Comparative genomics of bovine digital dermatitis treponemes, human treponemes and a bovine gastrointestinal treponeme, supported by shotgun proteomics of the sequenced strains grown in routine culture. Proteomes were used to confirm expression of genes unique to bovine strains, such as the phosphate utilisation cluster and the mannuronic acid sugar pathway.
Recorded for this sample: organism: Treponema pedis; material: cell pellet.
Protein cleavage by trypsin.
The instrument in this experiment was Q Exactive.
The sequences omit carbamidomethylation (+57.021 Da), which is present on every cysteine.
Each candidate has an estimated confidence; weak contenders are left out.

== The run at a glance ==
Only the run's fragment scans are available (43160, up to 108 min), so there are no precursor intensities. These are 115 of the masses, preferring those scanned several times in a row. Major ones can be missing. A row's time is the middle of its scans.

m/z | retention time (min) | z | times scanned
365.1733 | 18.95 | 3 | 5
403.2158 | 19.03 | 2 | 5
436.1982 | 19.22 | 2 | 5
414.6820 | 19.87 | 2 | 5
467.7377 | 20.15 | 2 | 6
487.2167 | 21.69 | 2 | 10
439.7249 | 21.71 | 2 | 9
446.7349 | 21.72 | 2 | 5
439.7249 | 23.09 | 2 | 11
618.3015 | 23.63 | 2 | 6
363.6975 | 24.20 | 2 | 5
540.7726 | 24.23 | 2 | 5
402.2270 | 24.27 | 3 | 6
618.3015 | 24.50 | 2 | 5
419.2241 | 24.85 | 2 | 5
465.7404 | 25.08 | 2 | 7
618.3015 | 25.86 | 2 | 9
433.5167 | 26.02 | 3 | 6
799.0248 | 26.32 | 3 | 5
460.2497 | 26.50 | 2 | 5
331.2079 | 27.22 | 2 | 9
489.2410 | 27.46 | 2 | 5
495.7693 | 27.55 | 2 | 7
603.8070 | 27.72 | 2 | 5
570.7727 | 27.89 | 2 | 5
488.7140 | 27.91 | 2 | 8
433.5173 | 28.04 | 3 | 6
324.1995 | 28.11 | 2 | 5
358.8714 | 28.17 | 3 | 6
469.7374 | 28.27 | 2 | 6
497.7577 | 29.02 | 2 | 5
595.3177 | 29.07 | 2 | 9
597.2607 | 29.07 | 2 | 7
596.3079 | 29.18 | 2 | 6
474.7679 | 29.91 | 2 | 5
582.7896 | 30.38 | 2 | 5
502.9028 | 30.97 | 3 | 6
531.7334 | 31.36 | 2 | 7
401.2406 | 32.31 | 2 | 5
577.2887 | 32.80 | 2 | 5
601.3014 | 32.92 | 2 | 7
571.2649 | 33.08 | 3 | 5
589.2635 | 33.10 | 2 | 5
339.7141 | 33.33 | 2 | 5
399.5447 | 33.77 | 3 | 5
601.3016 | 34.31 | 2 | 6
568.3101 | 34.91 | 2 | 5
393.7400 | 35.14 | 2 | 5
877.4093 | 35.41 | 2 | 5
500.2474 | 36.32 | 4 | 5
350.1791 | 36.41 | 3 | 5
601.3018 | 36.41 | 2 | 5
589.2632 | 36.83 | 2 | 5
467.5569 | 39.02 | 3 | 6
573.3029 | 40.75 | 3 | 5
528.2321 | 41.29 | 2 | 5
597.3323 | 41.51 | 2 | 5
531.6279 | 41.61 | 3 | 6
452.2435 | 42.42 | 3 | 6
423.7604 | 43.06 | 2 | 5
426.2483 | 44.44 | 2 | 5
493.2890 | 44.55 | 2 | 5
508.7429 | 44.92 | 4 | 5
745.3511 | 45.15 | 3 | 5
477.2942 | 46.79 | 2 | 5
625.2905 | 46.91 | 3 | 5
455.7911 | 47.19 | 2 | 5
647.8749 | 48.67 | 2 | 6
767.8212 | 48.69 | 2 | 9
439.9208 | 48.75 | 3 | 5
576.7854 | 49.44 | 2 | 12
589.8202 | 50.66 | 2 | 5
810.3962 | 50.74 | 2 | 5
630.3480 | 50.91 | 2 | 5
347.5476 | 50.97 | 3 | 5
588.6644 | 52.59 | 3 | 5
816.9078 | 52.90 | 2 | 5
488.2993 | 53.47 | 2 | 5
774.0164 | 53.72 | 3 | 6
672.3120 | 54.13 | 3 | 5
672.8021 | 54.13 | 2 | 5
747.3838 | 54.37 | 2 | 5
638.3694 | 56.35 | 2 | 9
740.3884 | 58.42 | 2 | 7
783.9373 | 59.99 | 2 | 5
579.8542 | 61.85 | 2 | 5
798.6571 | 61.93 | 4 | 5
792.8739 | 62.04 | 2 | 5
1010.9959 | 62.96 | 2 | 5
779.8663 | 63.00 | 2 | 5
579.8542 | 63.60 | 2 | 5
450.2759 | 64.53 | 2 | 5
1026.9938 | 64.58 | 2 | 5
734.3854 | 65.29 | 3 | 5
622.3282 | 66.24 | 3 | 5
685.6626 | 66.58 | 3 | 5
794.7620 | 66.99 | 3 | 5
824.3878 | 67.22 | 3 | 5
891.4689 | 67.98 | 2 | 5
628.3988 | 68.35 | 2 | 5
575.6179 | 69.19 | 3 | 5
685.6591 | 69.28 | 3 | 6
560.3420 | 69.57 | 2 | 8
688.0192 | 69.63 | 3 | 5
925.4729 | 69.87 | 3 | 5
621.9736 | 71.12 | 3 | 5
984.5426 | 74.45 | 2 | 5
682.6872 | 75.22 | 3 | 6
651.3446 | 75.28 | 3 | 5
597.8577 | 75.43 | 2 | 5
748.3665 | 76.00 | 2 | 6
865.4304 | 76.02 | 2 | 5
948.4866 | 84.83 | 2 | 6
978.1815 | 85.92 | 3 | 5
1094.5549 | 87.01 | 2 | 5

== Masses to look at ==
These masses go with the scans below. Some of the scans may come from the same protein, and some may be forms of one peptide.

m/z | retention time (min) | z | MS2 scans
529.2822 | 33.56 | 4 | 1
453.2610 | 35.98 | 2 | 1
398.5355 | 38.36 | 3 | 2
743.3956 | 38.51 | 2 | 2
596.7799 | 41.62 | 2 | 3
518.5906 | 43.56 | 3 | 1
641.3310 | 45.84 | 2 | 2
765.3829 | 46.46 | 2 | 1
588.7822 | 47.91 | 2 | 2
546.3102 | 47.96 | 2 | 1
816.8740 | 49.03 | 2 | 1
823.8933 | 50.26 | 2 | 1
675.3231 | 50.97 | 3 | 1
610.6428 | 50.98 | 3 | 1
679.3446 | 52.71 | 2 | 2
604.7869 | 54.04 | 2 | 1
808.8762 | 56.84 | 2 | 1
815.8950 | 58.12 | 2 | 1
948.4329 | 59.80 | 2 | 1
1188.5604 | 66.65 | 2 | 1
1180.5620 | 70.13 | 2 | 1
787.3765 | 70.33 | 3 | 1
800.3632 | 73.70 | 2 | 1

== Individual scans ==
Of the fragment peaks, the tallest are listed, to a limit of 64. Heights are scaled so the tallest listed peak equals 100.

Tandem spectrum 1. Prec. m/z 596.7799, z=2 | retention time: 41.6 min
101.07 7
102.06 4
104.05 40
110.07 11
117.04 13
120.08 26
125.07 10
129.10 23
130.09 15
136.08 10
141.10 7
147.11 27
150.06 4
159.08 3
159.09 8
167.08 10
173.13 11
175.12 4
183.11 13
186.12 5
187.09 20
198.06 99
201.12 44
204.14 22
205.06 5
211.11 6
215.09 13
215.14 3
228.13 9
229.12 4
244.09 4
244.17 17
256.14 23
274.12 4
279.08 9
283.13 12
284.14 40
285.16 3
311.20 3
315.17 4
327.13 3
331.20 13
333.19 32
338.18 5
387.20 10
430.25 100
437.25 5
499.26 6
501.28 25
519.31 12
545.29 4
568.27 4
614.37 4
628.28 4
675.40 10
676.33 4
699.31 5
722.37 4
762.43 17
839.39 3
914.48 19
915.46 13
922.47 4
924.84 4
Potential peptides:
  M(ox)MGGGELAPWK 0.60
  MM(ox)GGGELAPWK 0.40
The fragments leave the site open.
From: Hemin-binding protein B (hbpB, S5ZS42, Treponema pedis)
Fragment assignments (first sequence): 147.11: y1 | 333.19: y2 | 430.25: y3 | 501.28: y4 | 614.37: y5 | 914.48: y9 | 279.08: b2 | 129.10: y1-H2O | 130.09: y1-NH3 | 215.09: b2-CH4SO | 628.28: b7-CH4SO | 244.09: int GGE | 102.06: immonium E | 104.05: immonium M | 159.09: immonium W

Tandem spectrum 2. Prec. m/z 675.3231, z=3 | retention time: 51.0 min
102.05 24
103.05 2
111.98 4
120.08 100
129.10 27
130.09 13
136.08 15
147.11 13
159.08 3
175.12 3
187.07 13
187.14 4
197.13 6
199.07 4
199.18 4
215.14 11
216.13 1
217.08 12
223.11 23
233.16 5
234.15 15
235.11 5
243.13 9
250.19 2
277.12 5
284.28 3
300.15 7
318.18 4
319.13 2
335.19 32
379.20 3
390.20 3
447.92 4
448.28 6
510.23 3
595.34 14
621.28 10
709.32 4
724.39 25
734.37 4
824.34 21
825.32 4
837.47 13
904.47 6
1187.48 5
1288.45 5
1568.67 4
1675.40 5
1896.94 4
Potential peptides:
  KSYGSGEDFSELEFITSK 0.99
From: Hemin-binding protein B (hbpB, S5ZS42, Treponema pedis)
Fragment assignments: 147.11: y1 | 234.15: y2 | 335.19: y3 | 448.28: y4 | 595.34: y5 | 724.39: y6 | 837.47: y7 | 216.13: b2 | 379.20: b3 | 709.32: b7 | 824.34: b8 | 1187.48: b11 | 129.10: y1-H2O | 130.09: y1-NH3 | 159.08: int GE-CO | 187.07: int GE | 187.14: int IT-CO | 197.13: int IT-H2O | 199.07: int SE-H2O | 215.14: int IT | 217.08: int SE | 235.11: int FS | 243.13: int EL | 277.12: int EF | 390.20: int LEF | 102.05: immonium E | 120.08: immonium F | 136.08: immonium Y

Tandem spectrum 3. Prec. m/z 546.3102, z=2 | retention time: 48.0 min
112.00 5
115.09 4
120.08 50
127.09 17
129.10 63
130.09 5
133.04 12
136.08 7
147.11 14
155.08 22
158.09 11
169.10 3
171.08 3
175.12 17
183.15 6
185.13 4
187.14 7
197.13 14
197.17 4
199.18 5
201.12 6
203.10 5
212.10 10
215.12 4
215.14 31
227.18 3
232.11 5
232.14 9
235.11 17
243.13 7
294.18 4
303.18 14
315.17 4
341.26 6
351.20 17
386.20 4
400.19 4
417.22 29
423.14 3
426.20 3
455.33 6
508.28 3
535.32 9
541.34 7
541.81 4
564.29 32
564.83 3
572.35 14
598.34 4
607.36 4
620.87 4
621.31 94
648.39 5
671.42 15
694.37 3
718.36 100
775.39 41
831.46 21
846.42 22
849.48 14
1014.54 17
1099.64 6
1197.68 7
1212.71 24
Potential peptides:
  ELNSLAIGFK 0.80
From: Lipoprotein (TPE_0070, S5ZX67, Treponema pedis), if the peptide is right
Fragment assignments: 147.11: y1 | 294.18: y2 | 351.20: y3 | 535.32: y5 | 849.48: y8 | 243.13: b2 | 129.10: y1-H2O | 130.09: y1-NH3 | 426.20: b4-H2O | 215.14: a2 | 120.08: immonium F
Apparently also in the isolation window: KVLEETKADLLVAGPGFNAGR, charge 4, m/z 547.06; its peaks: 175.12: y1 | 232.14: y2 | 303.18: y3 | 341.26: b3 | 417.22: y4 | 621.31: y6 | 718.36: y7 | 775.39: y8 | 846.42: y9 | 1014.54: b9

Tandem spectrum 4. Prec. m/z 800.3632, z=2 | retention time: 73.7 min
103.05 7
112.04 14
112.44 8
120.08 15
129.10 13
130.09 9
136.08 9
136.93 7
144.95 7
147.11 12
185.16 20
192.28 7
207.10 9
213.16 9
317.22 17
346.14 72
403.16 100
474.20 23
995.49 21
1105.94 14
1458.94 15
Potential peptides:
  (pyro)-QYAGAMWDTFEAVK 0.99
From: Hemin-binding protein B (hbpB, S5ZS42, Treponema pedis)
Fragment assignments: 147.11: y1 | 317.22: y3 | 995.49: y8 | 112.04: b1 | 346.14: b3 | 403.16: b4 | 474.20: b5 | 129.10: y1-H2O | 130.09: y1-NH3 | 120.08: immonium F | 136.08: immonium Y

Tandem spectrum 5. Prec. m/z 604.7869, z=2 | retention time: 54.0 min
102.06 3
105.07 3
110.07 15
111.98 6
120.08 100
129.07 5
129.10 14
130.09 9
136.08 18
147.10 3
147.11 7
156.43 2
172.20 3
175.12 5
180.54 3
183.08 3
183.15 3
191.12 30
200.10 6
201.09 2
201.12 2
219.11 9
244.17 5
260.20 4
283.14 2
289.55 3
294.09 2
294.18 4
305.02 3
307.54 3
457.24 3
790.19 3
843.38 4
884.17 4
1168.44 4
Potential peptides:
  AFFAEADYFK 0.80
From: U32 family peptidase (TPE_2322, S6A4U7, Treponema pedis), if the peptide is right
Fragment assignments: 147.11: y1 | 294.18: y2 | 457.24: y3 | 843.38: y7 | 219.11: b2 | 129.10: y1-H2O | 130.09: y1-NH3 | 191.12: a2 | 102.06: immonium E | 120.08: immonium F | 136.08: immonium Y

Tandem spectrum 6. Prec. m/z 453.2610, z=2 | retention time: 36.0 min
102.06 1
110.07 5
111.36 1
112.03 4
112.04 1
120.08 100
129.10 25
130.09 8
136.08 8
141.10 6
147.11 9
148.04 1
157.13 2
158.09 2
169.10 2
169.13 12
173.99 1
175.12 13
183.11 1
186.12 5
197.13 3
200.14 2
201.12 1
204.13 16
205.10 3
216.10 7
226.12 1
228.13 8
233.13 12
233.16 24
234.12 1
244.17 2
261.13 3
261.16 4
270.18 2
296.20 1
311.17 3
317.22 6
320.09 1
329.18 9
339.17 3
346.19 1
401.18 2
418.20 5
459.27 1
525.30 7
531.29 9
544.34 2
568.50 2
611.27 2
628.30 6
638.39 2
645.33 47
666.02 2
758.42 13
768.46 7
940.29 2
Potential peptides:
  M(ox)LTNLIGK 0.90
From: Hemin-binding protein B (hbpB, S5ZS42, Treponema pedis)
Fragment assignments: 147.11: y1 | 204.13: y2 | 317.22: y3 | 544.34: y5 | 261.13: b2 | 129.10: y1-H2O | 130.09: y1-NH3 | 186.12: y2-H2O | 197.13: b2-CH4SO | 525.30: b5-CH4SO | 638.39: b6-CH4SO | 233.13: a2

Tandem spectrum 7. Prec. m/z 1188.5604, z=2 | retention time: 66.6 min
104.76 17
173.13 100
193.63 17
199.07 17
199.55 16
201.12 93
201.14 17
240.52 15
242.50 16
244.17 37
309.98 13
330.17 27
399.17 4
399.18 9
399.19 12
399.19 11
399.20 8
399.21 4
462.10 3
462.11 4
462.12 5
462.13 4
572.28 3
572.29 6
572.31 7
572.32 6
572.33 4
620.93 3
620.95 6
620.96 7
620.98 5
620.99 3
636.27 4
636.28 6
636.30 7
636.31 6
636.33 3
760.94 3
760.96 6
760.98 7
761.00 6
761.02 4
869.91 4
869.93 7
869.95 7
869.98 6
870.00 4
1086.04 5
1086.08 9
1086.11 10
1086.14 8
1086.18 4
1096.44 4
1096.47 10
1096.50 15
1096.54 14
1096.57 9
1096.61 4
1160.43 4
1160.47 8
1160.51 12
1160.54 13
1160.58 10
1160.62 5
Potential peptides:
  SIESLLDGTNWPTYYSASM(ox)PK 0.90
From: Hemin-binding protein B (hbpB, S5ZS42, Treponema pedis)
Fragment assignments: 244.17: y2 | 636.30: y6 | 201.12: b2 | 330.17: b3 | 572.31: y6-CH4SO | 399.19: b4-H2O | 173.13: a2

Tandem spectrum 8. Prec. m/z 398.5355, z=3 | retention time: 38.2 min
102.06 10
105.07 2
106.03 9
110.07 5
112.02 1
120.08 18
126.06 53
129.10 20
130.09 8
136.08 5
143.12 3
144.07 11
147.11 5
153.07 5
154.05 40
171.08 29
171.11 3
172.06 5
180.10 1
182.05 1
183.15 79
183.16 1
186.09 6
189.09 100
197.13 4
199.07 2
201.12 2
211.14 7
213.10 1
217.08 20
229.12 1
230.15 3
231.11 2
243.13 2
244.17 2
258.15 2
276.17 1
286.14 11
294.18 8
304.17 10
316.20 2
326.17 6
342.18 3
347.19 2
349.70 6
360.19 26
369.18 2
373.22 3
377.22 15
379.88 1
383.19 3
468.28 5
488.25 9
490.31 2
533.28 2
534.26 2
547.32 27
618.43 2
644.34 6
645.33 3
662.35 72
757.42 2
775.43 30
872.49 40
Potential peptides: unknown

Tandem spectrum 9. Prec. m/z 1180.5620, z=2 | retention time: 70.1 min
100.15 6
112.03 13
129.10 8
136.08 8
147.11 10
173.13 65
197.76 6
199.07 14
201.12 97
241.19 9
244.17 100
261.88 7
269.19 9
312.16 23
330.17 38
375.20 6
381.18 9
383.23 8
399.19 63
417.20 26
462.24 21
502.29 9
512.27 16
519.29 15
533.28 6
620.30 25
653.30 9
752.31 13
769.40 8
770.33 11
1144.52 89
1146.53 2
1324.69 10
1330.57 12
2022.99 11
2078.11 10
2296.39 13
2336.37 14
Against scan 7, the neutral mass is about 16.00 Da lighter. Shared peaks include scan 7's b2, b3 and y2. Shifted by that mass: scan 7's y6 to 620.30.
Potential peptides:
  SIESLLDGTNWPTYYSASMPK 0.99
From: Hemin-binding protein B (hbpB, S5ZS42, Treponema pedis)
Fragment assignments: 147.11: y1 | 244.17: y2 | 375.20: y3 | 462.24: y4 | 533.28: y5 | 620.30: y6 | 1144.52: y10 | 201.12: b2 | 330.17: b3 | 417.20: b4 | 129.10: y1-H2O | 312.16: b3-H2O | 399.19: b4-H2O | 512.27: b5-H2O | 173.13: a2 | 136.08: immonium Y

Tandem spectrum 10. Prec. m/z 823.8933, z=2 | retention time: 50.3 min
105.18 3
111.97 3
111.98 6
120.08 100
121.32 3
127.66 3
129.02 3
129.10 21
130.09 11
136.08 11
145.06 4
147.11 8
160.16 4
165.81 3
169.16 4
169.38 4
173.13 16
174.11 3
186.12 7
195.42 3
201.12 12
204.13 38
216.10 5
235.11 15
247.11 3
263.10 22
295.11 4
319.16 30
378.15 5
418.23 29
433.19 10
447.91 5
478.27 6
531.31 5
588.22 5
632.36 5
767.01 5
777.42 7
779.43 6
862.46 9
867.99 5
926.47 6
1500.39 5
Potential peptides:
  FDGSNTVM(ox)FTIVDGK 0.99
From: Hemin-binding protein B (hbpB, S5ZS42, Treponema pedis)
Fragment assignments: 147.11: y1 | 204.13: y2 | 319.16: y3 | 418.23: y4 | 531.31: y5 | 632.36: y6 | 779.43: y7 | 263.10: b2 | 129.10: y1-H2O | 130.09: y1-NH3 | 186.12: y2-H2O | 235.11: a2 | 145.06: int GS | 173.13: int TV-CO | 201.12: int TV | 216.10: int NT | 247.11: int VM(ox) | 295.11: int M(ox)F | 120.08: immonium F

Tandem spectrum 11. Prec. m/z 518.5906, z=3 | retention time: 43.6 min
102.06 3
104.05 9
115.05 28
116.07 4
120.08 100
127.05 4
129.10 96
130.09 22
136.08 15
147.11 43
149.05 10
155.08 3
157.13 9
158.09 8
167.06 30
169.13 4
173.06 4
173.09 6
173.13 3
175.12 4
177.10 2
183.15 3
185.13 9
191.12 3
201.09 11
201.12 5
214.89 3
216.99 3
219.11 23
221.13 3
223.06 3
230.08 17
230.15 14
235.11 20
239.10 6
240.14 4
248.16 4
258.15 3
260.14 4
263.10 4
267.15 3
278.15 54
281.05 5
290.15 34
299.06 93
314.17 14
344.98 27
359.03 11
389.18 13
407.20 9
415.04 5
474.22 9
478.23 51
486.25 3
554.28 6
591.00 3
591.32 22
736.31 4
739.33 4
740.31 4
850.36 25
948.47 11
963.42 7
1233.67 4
Potential peptides:
  GGDFTKEDIIAEMK 0.99
From: Hemin-binding protein B (hbpB, S5ZS42, Treponema pedis)
Fragment assignments: 147.11: y1 | 278.15: y2 | 407.20: y3 | 478.23: y4 | 591.32: y5 | 948.47: y8 | 115.05: b2 | 230.08: b3 | 850.36: b8 | 129.10: y1-H2O | 130.09: y1-NH3 | 260.14: y2-H2O | 389.18: y3-H2O | 157.13: int IA-CO | 173.06: int GD | 173.09: int AE-CO | 185.13: int IA | 201.09: int AE | 230.15: int TK | 235.11: int DF-CO | 240.14: int KE-H2O | 258.15: int KE | 263.10: int DF | 314.17: int IAE | 474.22: int TKED | 102.06: immonium E | 104.05: immonium M | 120.08: immonium F

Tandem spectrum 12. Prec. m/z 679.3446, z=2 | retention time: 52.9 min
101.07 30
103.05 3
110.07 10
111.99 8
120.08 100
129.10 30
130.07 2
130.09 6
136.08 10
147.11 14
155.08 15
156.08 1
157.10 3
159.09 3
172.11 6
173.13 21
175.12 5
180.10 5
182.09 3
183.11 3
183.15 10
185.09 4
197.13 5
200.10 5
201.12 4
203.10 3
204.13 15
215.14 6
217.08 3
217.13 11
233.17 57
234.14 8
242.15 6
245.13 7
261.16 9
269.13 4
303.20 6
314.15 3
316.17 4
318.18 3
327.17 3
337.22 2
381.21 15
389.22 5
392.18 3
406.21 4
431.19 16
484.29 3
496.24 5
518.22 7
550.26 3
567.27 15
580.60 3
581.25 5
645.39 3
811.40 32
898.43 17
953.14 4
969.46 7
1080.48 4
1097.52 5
Potential peptides:
  FIQASPFADFSK 0.99
From: Hemin-binding protein B (hbpB, S5ZS42, Treponema pedis)
Fragment assignments: 147.11: y1 | 234.14: y2 | 381.21: y3 | 496.24: y4 | 567.27: y5 | 811.40: y7 | 406.21: y7(2+) | 898.43: y8 | 969.46: y9 | 1097.52: y10 | 261.16: b2 | 389.22: b3 | 129.10: y1-H2O | 130.09: y1-NH3 | 233.17: a2 | 157.10: int SP-CO | 172.11: int QA-CO | 185.09: int SP | 200.10: int QA | 217.13: int PF-CO | 242.15: int IQ | 245.13: int PF | 316.17: int PFA | 431.19: int PFAD | 101.07: immonium Q | 120.08: immonium F

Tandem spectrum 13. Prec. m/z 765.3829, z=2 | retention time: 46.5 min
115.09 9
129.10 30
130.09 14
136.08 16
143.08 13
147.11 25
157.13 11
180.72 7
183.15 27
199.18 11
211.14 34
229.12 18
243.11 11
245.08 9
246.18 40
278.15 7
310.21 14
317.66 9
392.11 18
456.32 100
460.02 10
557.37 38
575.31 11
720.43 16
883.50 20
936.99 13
Potential peptides:
  AAIDEM(ox)YYTPIVK 0.99
From: Hemin-binding protein B (hbpB, S5ZS42, Treponema pedis)
Fragment assignments: 147.11: y1 | 246.18: y2 | 456.32: y4 | 557.37: y5 | 720.43: y6 | 883.50: y7 | 143.08: b2 | 129.10: y1-H2O | 130.09: y1-NH3 | 115.09: a2 | 183.15: int PI-CO | 211.14: int PI | 229.12: int ID | 245.08: int DE | 310.21: int PIV | 392.11: int DEM(ox) | 136.08: immonium Y

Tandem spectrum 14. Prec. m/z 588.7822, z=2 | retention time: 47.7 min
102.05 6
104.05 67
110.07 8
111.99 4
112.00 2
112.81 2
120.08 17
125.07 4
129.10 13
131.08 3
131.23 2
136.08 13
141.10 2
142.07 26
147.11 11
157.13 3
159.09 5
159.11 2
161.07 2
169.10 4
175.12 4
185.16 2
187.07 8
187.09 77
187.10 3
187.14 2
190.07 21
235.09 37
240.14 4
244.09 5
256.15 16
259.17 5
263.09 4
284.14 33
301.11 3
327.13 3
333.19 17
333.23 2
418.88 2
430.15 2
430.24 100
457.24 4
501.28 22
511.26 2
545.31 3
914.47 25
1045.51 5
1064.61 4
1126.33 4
Potential peptides:
  MMGGGELAPWK 0.99
From: Hemin-binding protein B (hbpB, S5ZS42, Treponema pedis)
Fragment assignments: 147.11: y1 | 333.19: y2 | 430.24: y3 | 501.28: y4 | 914.47: y9 | 1045.51: y10 | 263.09: b2 | 129.10: y1-H2O | 235.09: a2 | 141.10: int AP-CO | 169.10: int AP | 187.07: int GE | 244.09: int GGE | 256.15: int PW-CO | 284.14: int PW | 301.11: int GGGE | 102.05: immonium E | 104.05: immonium M | 159.09: immonium W

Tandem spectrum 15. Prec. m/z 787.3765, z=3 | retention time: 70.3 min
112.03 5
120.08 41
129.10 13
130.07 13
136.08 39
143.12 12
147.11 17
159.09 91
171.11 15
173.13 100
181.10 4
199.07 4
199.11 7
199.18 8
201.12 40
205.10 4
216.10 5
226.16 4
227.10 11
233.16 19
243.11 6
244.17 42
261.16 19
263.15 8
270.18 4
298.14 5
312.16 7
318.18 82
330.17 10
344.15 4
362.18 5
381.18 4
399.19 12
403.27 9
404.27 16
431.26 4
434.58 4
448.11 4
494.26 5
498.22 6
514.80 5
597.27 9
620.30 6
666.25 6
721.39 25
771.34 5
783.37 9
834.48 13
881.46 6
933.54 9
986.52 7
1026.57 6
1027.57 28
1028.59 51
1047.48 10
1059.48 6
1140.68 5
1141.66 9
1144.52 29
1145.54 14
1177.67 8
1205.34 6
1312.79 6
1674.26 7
Same neutral mass as scan 9, at another charge and at about the same time. The peaks in common include scan 9's b2, b3, y1, y2, y6 and y10.
Potential peptides:
  SIESLLDGTNWPTYYSASMPK 0.90
From: Hemin-binding protein B (hbpB, S5ZS42, Treponema pedis)
Fragment assignments: 147.11: y1 | 244.17: y2 | 620.30: y6 | 783.37: y7 | 1047.48: y9 | 1144.52: y10 | 201.12: b2 | 330.17: b3 | 129.10: y1-H2O | 226.16: y2-H2O | 312.16: b3-H2O | 399.19: b4-H2O | 173.13: a2 | 171.11: int PT-CO | 181.10: int PT-H2O | 199.11: int PT | 216.10: int TN | 136.08: immonium Y | 159.09: immonium W

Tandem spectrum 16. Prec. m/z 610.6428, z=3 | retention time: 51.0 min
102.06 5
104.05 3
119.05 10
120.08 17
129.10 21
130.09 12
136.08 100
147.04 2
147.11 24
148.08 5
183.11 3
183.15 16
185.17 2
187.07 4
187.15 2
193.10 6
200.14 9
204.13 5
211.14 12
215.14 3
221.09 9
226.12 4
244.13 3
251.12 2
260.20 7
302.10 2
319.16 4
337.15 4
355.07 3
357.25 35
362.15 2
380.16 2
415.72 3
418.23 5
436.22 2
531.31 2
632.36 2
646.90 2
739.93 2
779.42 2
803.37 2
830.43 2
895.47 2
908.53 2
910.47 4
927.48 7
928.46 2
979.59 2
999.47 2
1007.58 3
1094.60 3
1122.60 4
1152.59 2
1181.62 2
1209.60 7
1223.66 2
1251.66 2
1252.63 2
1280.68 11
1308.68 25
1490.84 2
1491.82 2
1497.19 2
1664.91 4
Against scan 10, this peptide measures about 183.13 Da heavier. Shared peaks include scan 10's y1, y2, y3, y4, y5, y6 and y7.
Potential peptides:
  AKFDGSNTVMFTIVDGK 0.99
From: Hemin-binding protein B (hbpB, S5ZS42, Treponema pedis)
Fragment assignments: 147.11: y1 | 204.13: y2 | 319.16: y3 | 418.23: y4 | 531.31: y5 | 632.36: y6 | 779.42: y7 | 910.47: y8 | 200.14: b2 | 129.10: y1-H2O | 130.09: y1-NH3 | 183.11: b2-NH3 | 803.37: b8-H2O | 362.15: int MFT-H2O | 380.16: int MFT | 104.05: immonium M | 120.08: immonium F

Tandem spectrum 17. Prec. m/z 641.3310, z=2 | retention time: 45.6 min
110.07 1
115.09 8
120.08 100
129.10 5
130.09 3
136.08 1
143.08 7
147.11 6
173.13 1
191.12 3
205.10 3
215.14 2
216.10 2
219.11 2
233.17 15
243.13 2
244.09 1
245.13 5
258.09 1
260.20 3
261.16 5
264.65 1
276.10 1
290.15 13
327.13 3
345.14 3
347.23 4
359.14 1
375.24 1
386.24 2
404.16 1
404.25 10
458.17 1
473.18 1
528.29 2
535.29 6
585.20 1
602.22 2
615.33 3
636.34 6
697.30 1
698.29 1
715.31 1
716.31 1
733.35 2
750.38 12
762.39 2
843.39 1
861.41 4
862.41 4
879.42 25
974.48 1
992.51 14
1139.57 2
Potential peptides:
  AAFLENTMGSIK 0.99
From: Hemin-binding protein B (hbpB, S5ZS42, Treponema pedis)
Fragment assignments: 147.11: y1 | 260.20: y2 | 347.23: y3 | 404.25: y4 | 535.29: y5 | 636.34: y6 | 750.38: y7 | 879.42: y8 | 992.51: y9 | 1139.57: y10 | 143.08: b2 | 290.15: b3 | 129.10: y1-H2O | 130.09: y1-NH3 | 386.24: y4-H2O | 733.35: y7-NH3 | 861.41: y8-H2O | 862.41: y8-NH3 | 115.09: a2 | 191.12: int AF-CO | 215.14: int LE-CO | 216.10: int NT | 219.11: int AF | 233.17: int FL-CO | 243.13: int LE | 244.09: int EN | 258.09: int MGS-H2O | 261.16: int FL | 276.10: int MGS | 327.13: int ENT-H2O | 345.14: int ENT | 404.16: int NTMG | 120.08: immonium F

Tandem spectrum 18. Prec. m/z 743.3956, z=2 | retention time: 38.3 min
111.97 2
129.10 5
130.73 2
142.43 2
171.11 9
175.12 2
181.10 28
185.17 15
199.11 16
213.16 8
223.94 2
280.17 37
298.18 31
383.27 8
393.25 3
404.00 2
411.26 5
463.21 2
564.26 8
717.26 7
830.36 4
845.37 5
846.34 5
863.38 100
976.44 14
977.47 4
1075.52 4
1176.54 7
Potential peptides:
  IVPTVIPSDTSNDK 0.90
From: Hemin-binding protein B (hbpB, S5ZS42, Treponema pedis)
Fragment assignments: 463.21: y4 | 564.26: y5 | 863.38: y8 | 1075.52: y10 | 213.16: b2 | 411.26: b4 | 129.10: y1-H2O | 845.37: y8-H2O | 846.34: y8-NH3 | 393.25: b4-H2O | 185.17: a2 | 383.27: a4 | 171.11: int PT-CO | 181.10: int PT-H2O | 199.11: int PT | 280.17: int VPT-H2O | 298.18: int VPT

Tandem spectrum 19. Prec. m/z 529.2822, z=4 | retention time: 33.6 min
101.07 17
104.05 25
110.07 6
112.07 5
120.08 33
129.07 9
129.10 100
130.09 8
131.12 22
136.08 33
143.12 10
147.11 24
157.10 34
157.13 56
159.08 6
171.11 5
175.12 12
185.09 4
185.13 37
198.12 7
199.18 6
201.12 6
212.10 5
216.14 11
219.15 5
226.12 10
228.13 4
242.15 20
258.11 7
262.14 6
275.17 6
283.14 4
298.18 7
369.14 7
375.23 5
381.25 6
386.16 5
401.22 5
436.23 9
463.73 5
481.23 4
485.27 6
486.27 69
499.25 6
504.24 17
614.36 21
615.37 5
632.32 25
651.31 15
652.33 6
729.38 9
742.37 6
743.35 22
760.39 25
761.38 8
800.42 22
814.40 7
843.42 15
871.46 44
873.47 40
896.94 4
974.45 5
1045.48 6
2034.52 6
Potential peptides:
  VGASDSKPSLMAVAADKPNAGK 0.90
From: Hemin-binding protein B (hbpB, S5ZS42, Treponema pedis)
Fragment assignments: 147.11: y1 | 275.17: y3 | 486.27: y5 | 614.36: y6 | 729.38: y7 | 800.42: y8 | 871.46: y9 | 436.23: y9(2+) | 157.10: b2 | 228.13: b3 | 742.37: b8 | 130.09: y1-NH3 | 129.10: a2 | 242.15: int AVA | 258.11: int AAD | 283.14: int PNA | 298.18: int PSL | 104.05: immonium M

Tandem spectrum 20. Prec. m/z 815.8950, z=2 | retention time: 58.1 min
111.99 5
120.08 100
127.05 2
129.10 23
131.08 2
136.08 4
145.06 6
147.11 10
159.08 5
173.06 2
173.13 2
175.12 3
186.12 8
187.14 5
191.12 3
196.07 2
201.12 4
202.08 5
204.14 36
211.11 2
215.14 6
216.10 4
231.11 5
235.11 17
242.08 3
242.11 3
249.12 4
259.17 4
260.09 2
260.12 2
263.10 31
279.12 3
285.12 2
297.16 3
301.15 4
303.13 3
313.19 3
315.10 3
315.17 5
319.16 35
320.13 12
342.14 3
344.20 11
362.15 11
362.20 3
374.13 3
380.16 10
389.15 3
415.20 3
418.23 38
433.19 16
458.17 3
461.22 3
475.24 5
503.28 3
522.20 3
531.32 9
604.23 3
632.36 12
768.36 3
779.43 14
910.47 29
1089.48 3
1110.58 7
Relative to scan 10, the neutral mass is about 16.00 Da lighter. Shared peaks include that scan's b2, y1, y2, y3, y4, y5, y6 and y7.
Potential peptides:
  FDGSNTVMFTIVDGK 0.99
From: Hemin-binding protein B (hbpB, S5ZS42, Treponema pedis)
Fragment assignments: 147.11: y1 | 204.14: y2 | 319.16: y3 | 418.23: y4 | 531.32: y5 | 632.36: y6 | 779.43: y7 | 910.47: y8 | 1110.58: y10 | 263.10: b2 | 320.13: b3 | 129.10: y1-H2O | 186.12: y2-H2O | 301.15: y3-H2O | 389.15: b4-H2O | 604.23: b6-H2O | 235.11: a2 | 127.05: int GS-H2O | 145.06: int GS | 173.06: int DG | 173.13: int TV-CO | 187.14: int TI-CO | 201.12: int TV | 202.08: int SN | 215.14: int TI | 216.10: int NT | 231.11: int VM | 242.08: int DGS-H2O | 249.12: int FT | 260.09: int DGS | 279.12: int MF | 285.12: int SNT-H2O | 297.16: int NTV-H2O | 303.13: int SNT | 315.17: int NTV | 362.15: int MFT-H2O | 374.13: int DGSN | 380.16: int MFT | 120.08: immonium F

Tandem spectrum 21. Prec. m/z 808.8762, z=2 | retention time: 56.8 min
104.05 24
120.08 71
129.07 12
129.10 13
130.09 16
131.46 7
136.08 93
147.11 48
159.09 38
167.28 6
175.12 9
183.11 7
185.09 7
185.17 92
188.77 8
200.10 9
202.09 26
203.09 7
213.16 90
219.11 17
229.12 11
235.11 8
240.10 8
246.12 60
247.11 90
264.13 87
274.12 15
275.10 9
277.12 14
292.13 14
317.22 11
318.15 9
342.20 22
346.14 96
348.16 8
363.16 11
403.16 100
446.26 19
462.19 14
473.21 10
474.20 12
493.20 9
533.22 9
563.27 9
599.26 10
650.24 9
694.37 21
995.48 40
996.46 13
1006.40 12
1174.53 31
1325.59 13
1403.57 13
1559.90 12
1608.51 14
Against scan 4, the neutral mass is about 17.03 Da heavier. Recurring here: that scan's y1, y3 and y8. Moved by the same mass: that scan's b3 to 363.16.
Potential peptides:
  QYAGAMWDTFEAVK 0.99
From: Hemin-binding protein B (hbpB, S5ZS42, Treponema pedis)
Fragment assignments: 147.11: y1 | 317.22: y3 | 446.26: y4 | 694.37: y6 | 995.48: y8 | 292.13: b2 | 363.16: b3 | 129.10: y1-H2O | 130.09: y1-NH3 | 274.12: b2-H2O | 275.10: b2-NH3 | 346.14: b3-NH3 | 403.16: b4-NH3 | 473.21: b5-H2O | 474.20: b5-NH3 | 264.13: a2 | 129.07: int AG | 200.10: int AGA | 203.09: int AM | 277.12: int FE | 348.16: int FEA | 493.20: int DTFE | 104.05: immonium M | 120.08: immonium F | 136.08: immonium Y | 159.09: immonium W

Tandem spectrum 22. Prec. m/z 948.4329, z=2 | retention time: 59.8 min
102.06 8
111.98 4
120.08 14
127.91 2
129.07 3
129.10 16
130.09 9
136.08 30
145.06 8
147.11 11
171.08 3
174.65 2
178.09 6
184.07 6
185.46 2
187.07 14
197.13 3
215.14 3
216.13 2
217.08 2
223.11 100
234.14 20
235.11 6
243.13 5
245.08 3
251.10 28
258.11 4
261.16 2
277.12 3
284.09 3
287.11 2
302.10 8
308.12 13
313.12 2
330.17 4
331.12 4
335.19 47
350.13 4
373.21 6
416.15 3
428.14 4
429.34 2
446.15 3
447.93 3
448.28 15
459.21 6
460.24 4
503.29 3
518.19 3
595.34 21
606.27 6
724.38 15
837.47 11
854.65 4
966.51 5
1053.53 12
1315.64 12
Against scan 2, this peptide measures about 128.10 Da lighter. The peaks in common include that scan's y1, y2, y3, y4, y5, y6 and y7. Shifted by that mass: that scan's b3 to 251.10 (b2 here).
Potential peptides:
  SYGSGEDFSELEFITSK 0.99
From: Hemin-binding protein B (hbpB, S5ZS42, Treponema pedis)
Fragment assignments: 147.11: y1 | 234.14: y2 | 335.19: y3 | 448.28: y4 | 595.34: y5 | 724.38: y6 | 837.47: y7 | 966.51: y8 | 1053.53: y9 | 1315.64: y11 | 251.10: b2 | 308.12: b3 | 129.10: y1-H2O | 130.09: y1-NH3 | 216.13: y2-H2O | 223.11: a2 | 145.06: int GS | 187.07: int GE | 197.13: int IT-H2O | 215.14: int IT | 217.08: int SE | 235.11: int FS | 243.13: int EL | 245.08: int ED | 261.16: int FI | 277.12: int EF | 284.09: int GED-H2O | 302.10: int GED | 330.17: int SEL | 331.12: int GSGE | 350.13: int DFS | 102.06: immonium E | 120.08: immonium F | 136.08: immonium Y

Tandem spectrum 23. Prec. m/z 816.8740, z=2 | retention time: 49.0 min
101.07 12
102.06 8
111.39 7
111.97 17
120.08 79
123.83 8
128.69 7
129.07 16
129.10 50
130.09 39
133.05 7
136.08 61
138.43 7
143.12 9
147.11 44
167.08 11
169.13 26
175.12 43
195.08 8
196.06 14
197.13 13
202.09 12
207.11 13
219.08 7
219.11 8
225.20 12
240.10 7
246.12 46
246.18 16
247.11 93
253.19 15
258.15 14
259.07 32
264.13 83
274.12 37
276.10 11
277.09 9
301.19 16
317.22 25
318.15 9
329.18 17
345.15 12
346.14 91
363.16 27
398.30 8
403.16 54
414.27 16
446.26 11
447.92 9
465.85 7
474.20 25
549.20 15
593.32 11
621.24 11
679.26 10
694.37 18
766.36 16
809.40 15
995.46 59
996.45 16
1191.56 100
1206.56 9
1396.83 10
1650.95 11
Relative to scan 21, this peptide measures about 16.00 Da heavier. Recurring here: that scan's b3, y1, y3, y4 and y6.
Potential peptides:
  QYAGAM(ox)WDTFEAVK 0.99
From: Hemin-binding protein B (hbpB, S5ZS42, Treponema pedis)
Fragment assignments: 147.11: y1 | 246.18: y2 | 317.22: y3 | 446.26: y4 | 593.32: y5 | 694.37: y6 | 809.40: y7 | 363.16: b3 | 129.10: y1-H2O | 130.09: y1-NH3 | 274.12: b2-H2O | 345.15: b3-H2O | 346.14: b3-NH3 | 403.16: b4-NH3 | 474.20: b5-NH3 | 621.24: b6-NH3 | 101.07: a1 | 264.13: a2 | 129.07: int AG | 219.08: int AM(ox) | 276.10: int GAM(ox) | 102.06: immonium E | 120.08: immonium F | 136.08: immonium Y

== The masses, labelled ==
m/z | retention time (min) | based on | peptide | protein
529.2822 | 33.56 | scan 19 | VGASDSKPSLMAVAADKPNAGK | hbpB
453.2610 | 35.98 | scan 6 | M(ox)LTNLIGK | hbpB
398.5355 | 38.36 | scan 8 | no label | -
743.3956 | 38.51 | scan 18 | IVPTVIPSDTSNDK | hbpB
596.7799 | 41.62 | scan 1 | M(ox)MGGGELAPWK (site uncertain) | hbpB
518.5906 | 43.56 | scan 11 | GGDFTKEDIIAEMK | hbpB
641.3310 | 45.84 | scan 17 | AAFLENTMGSIK | hbpB
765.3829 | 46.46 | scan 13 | AAIDEM(ox)YYTPIVK | hbpB
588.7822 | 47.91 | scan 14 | MMGGGELAPWK | hbpB
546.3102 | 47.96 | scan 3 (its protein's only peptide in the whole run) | ELNSLAIGFK (uncertain) | Lipoprotein (S5ZX67), if the peptide is right (rests on one peptide)
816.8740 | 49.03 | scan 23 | QYAGAM(ox)WDTFEAVK | hbpB
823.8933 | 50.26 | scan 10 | FDGSNTVM(ox)FTIVDGK | hbpB
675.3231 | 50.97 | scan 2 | KSYGSGEDFSELEFITSK | hbpB
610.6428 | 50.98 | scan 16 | AKFDGSNTVMFTIVDGK | hbpB
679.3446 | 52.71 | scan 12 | FIQASPFADFSK | hbpB
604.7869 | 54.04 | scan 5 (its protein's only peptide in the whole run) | AFFAEADYFK (uncertain) | U32 family peptidase (S6A4U7), if the peptide is right (rests on one peptide)
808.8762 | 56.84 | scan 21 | QYAGAMWDTFEAVK | hbpB
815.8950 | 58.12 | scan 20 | FDGSNTVMFTIVDGK | hbpB
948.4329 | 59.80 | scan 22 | SYGSGEDFSELEFITSK | hbpB
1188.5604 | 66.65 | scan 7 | SIESLLDGTNWPTYYSASM(ox)PK | hbpB
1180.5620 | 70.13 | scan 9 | SIESLLDGTNWPTYYSASMPK | hbpB
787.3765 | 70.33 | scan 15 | SIESLLDGTNWPTYYSASMPK | hbpB
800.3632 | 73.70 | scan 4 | (pyro)-QYAGAMWDTFEAVK | hbpB

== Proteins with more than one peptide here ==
- Scans 1, 2, 4, 6, 7, 9, 10, 11, 12, 13, 14, 15, 16, 17, 18, 19, 20, 21, 22 and 23: 14 peptides of Hemin-binding protein B (hbpB, S5ZS42, Treponema pedis). These scans cover residues 31-41, 77-106, 126-139, 173-205, 210-221, 257-288, 310-331, 363-376 and 388-395 of its 395 residues.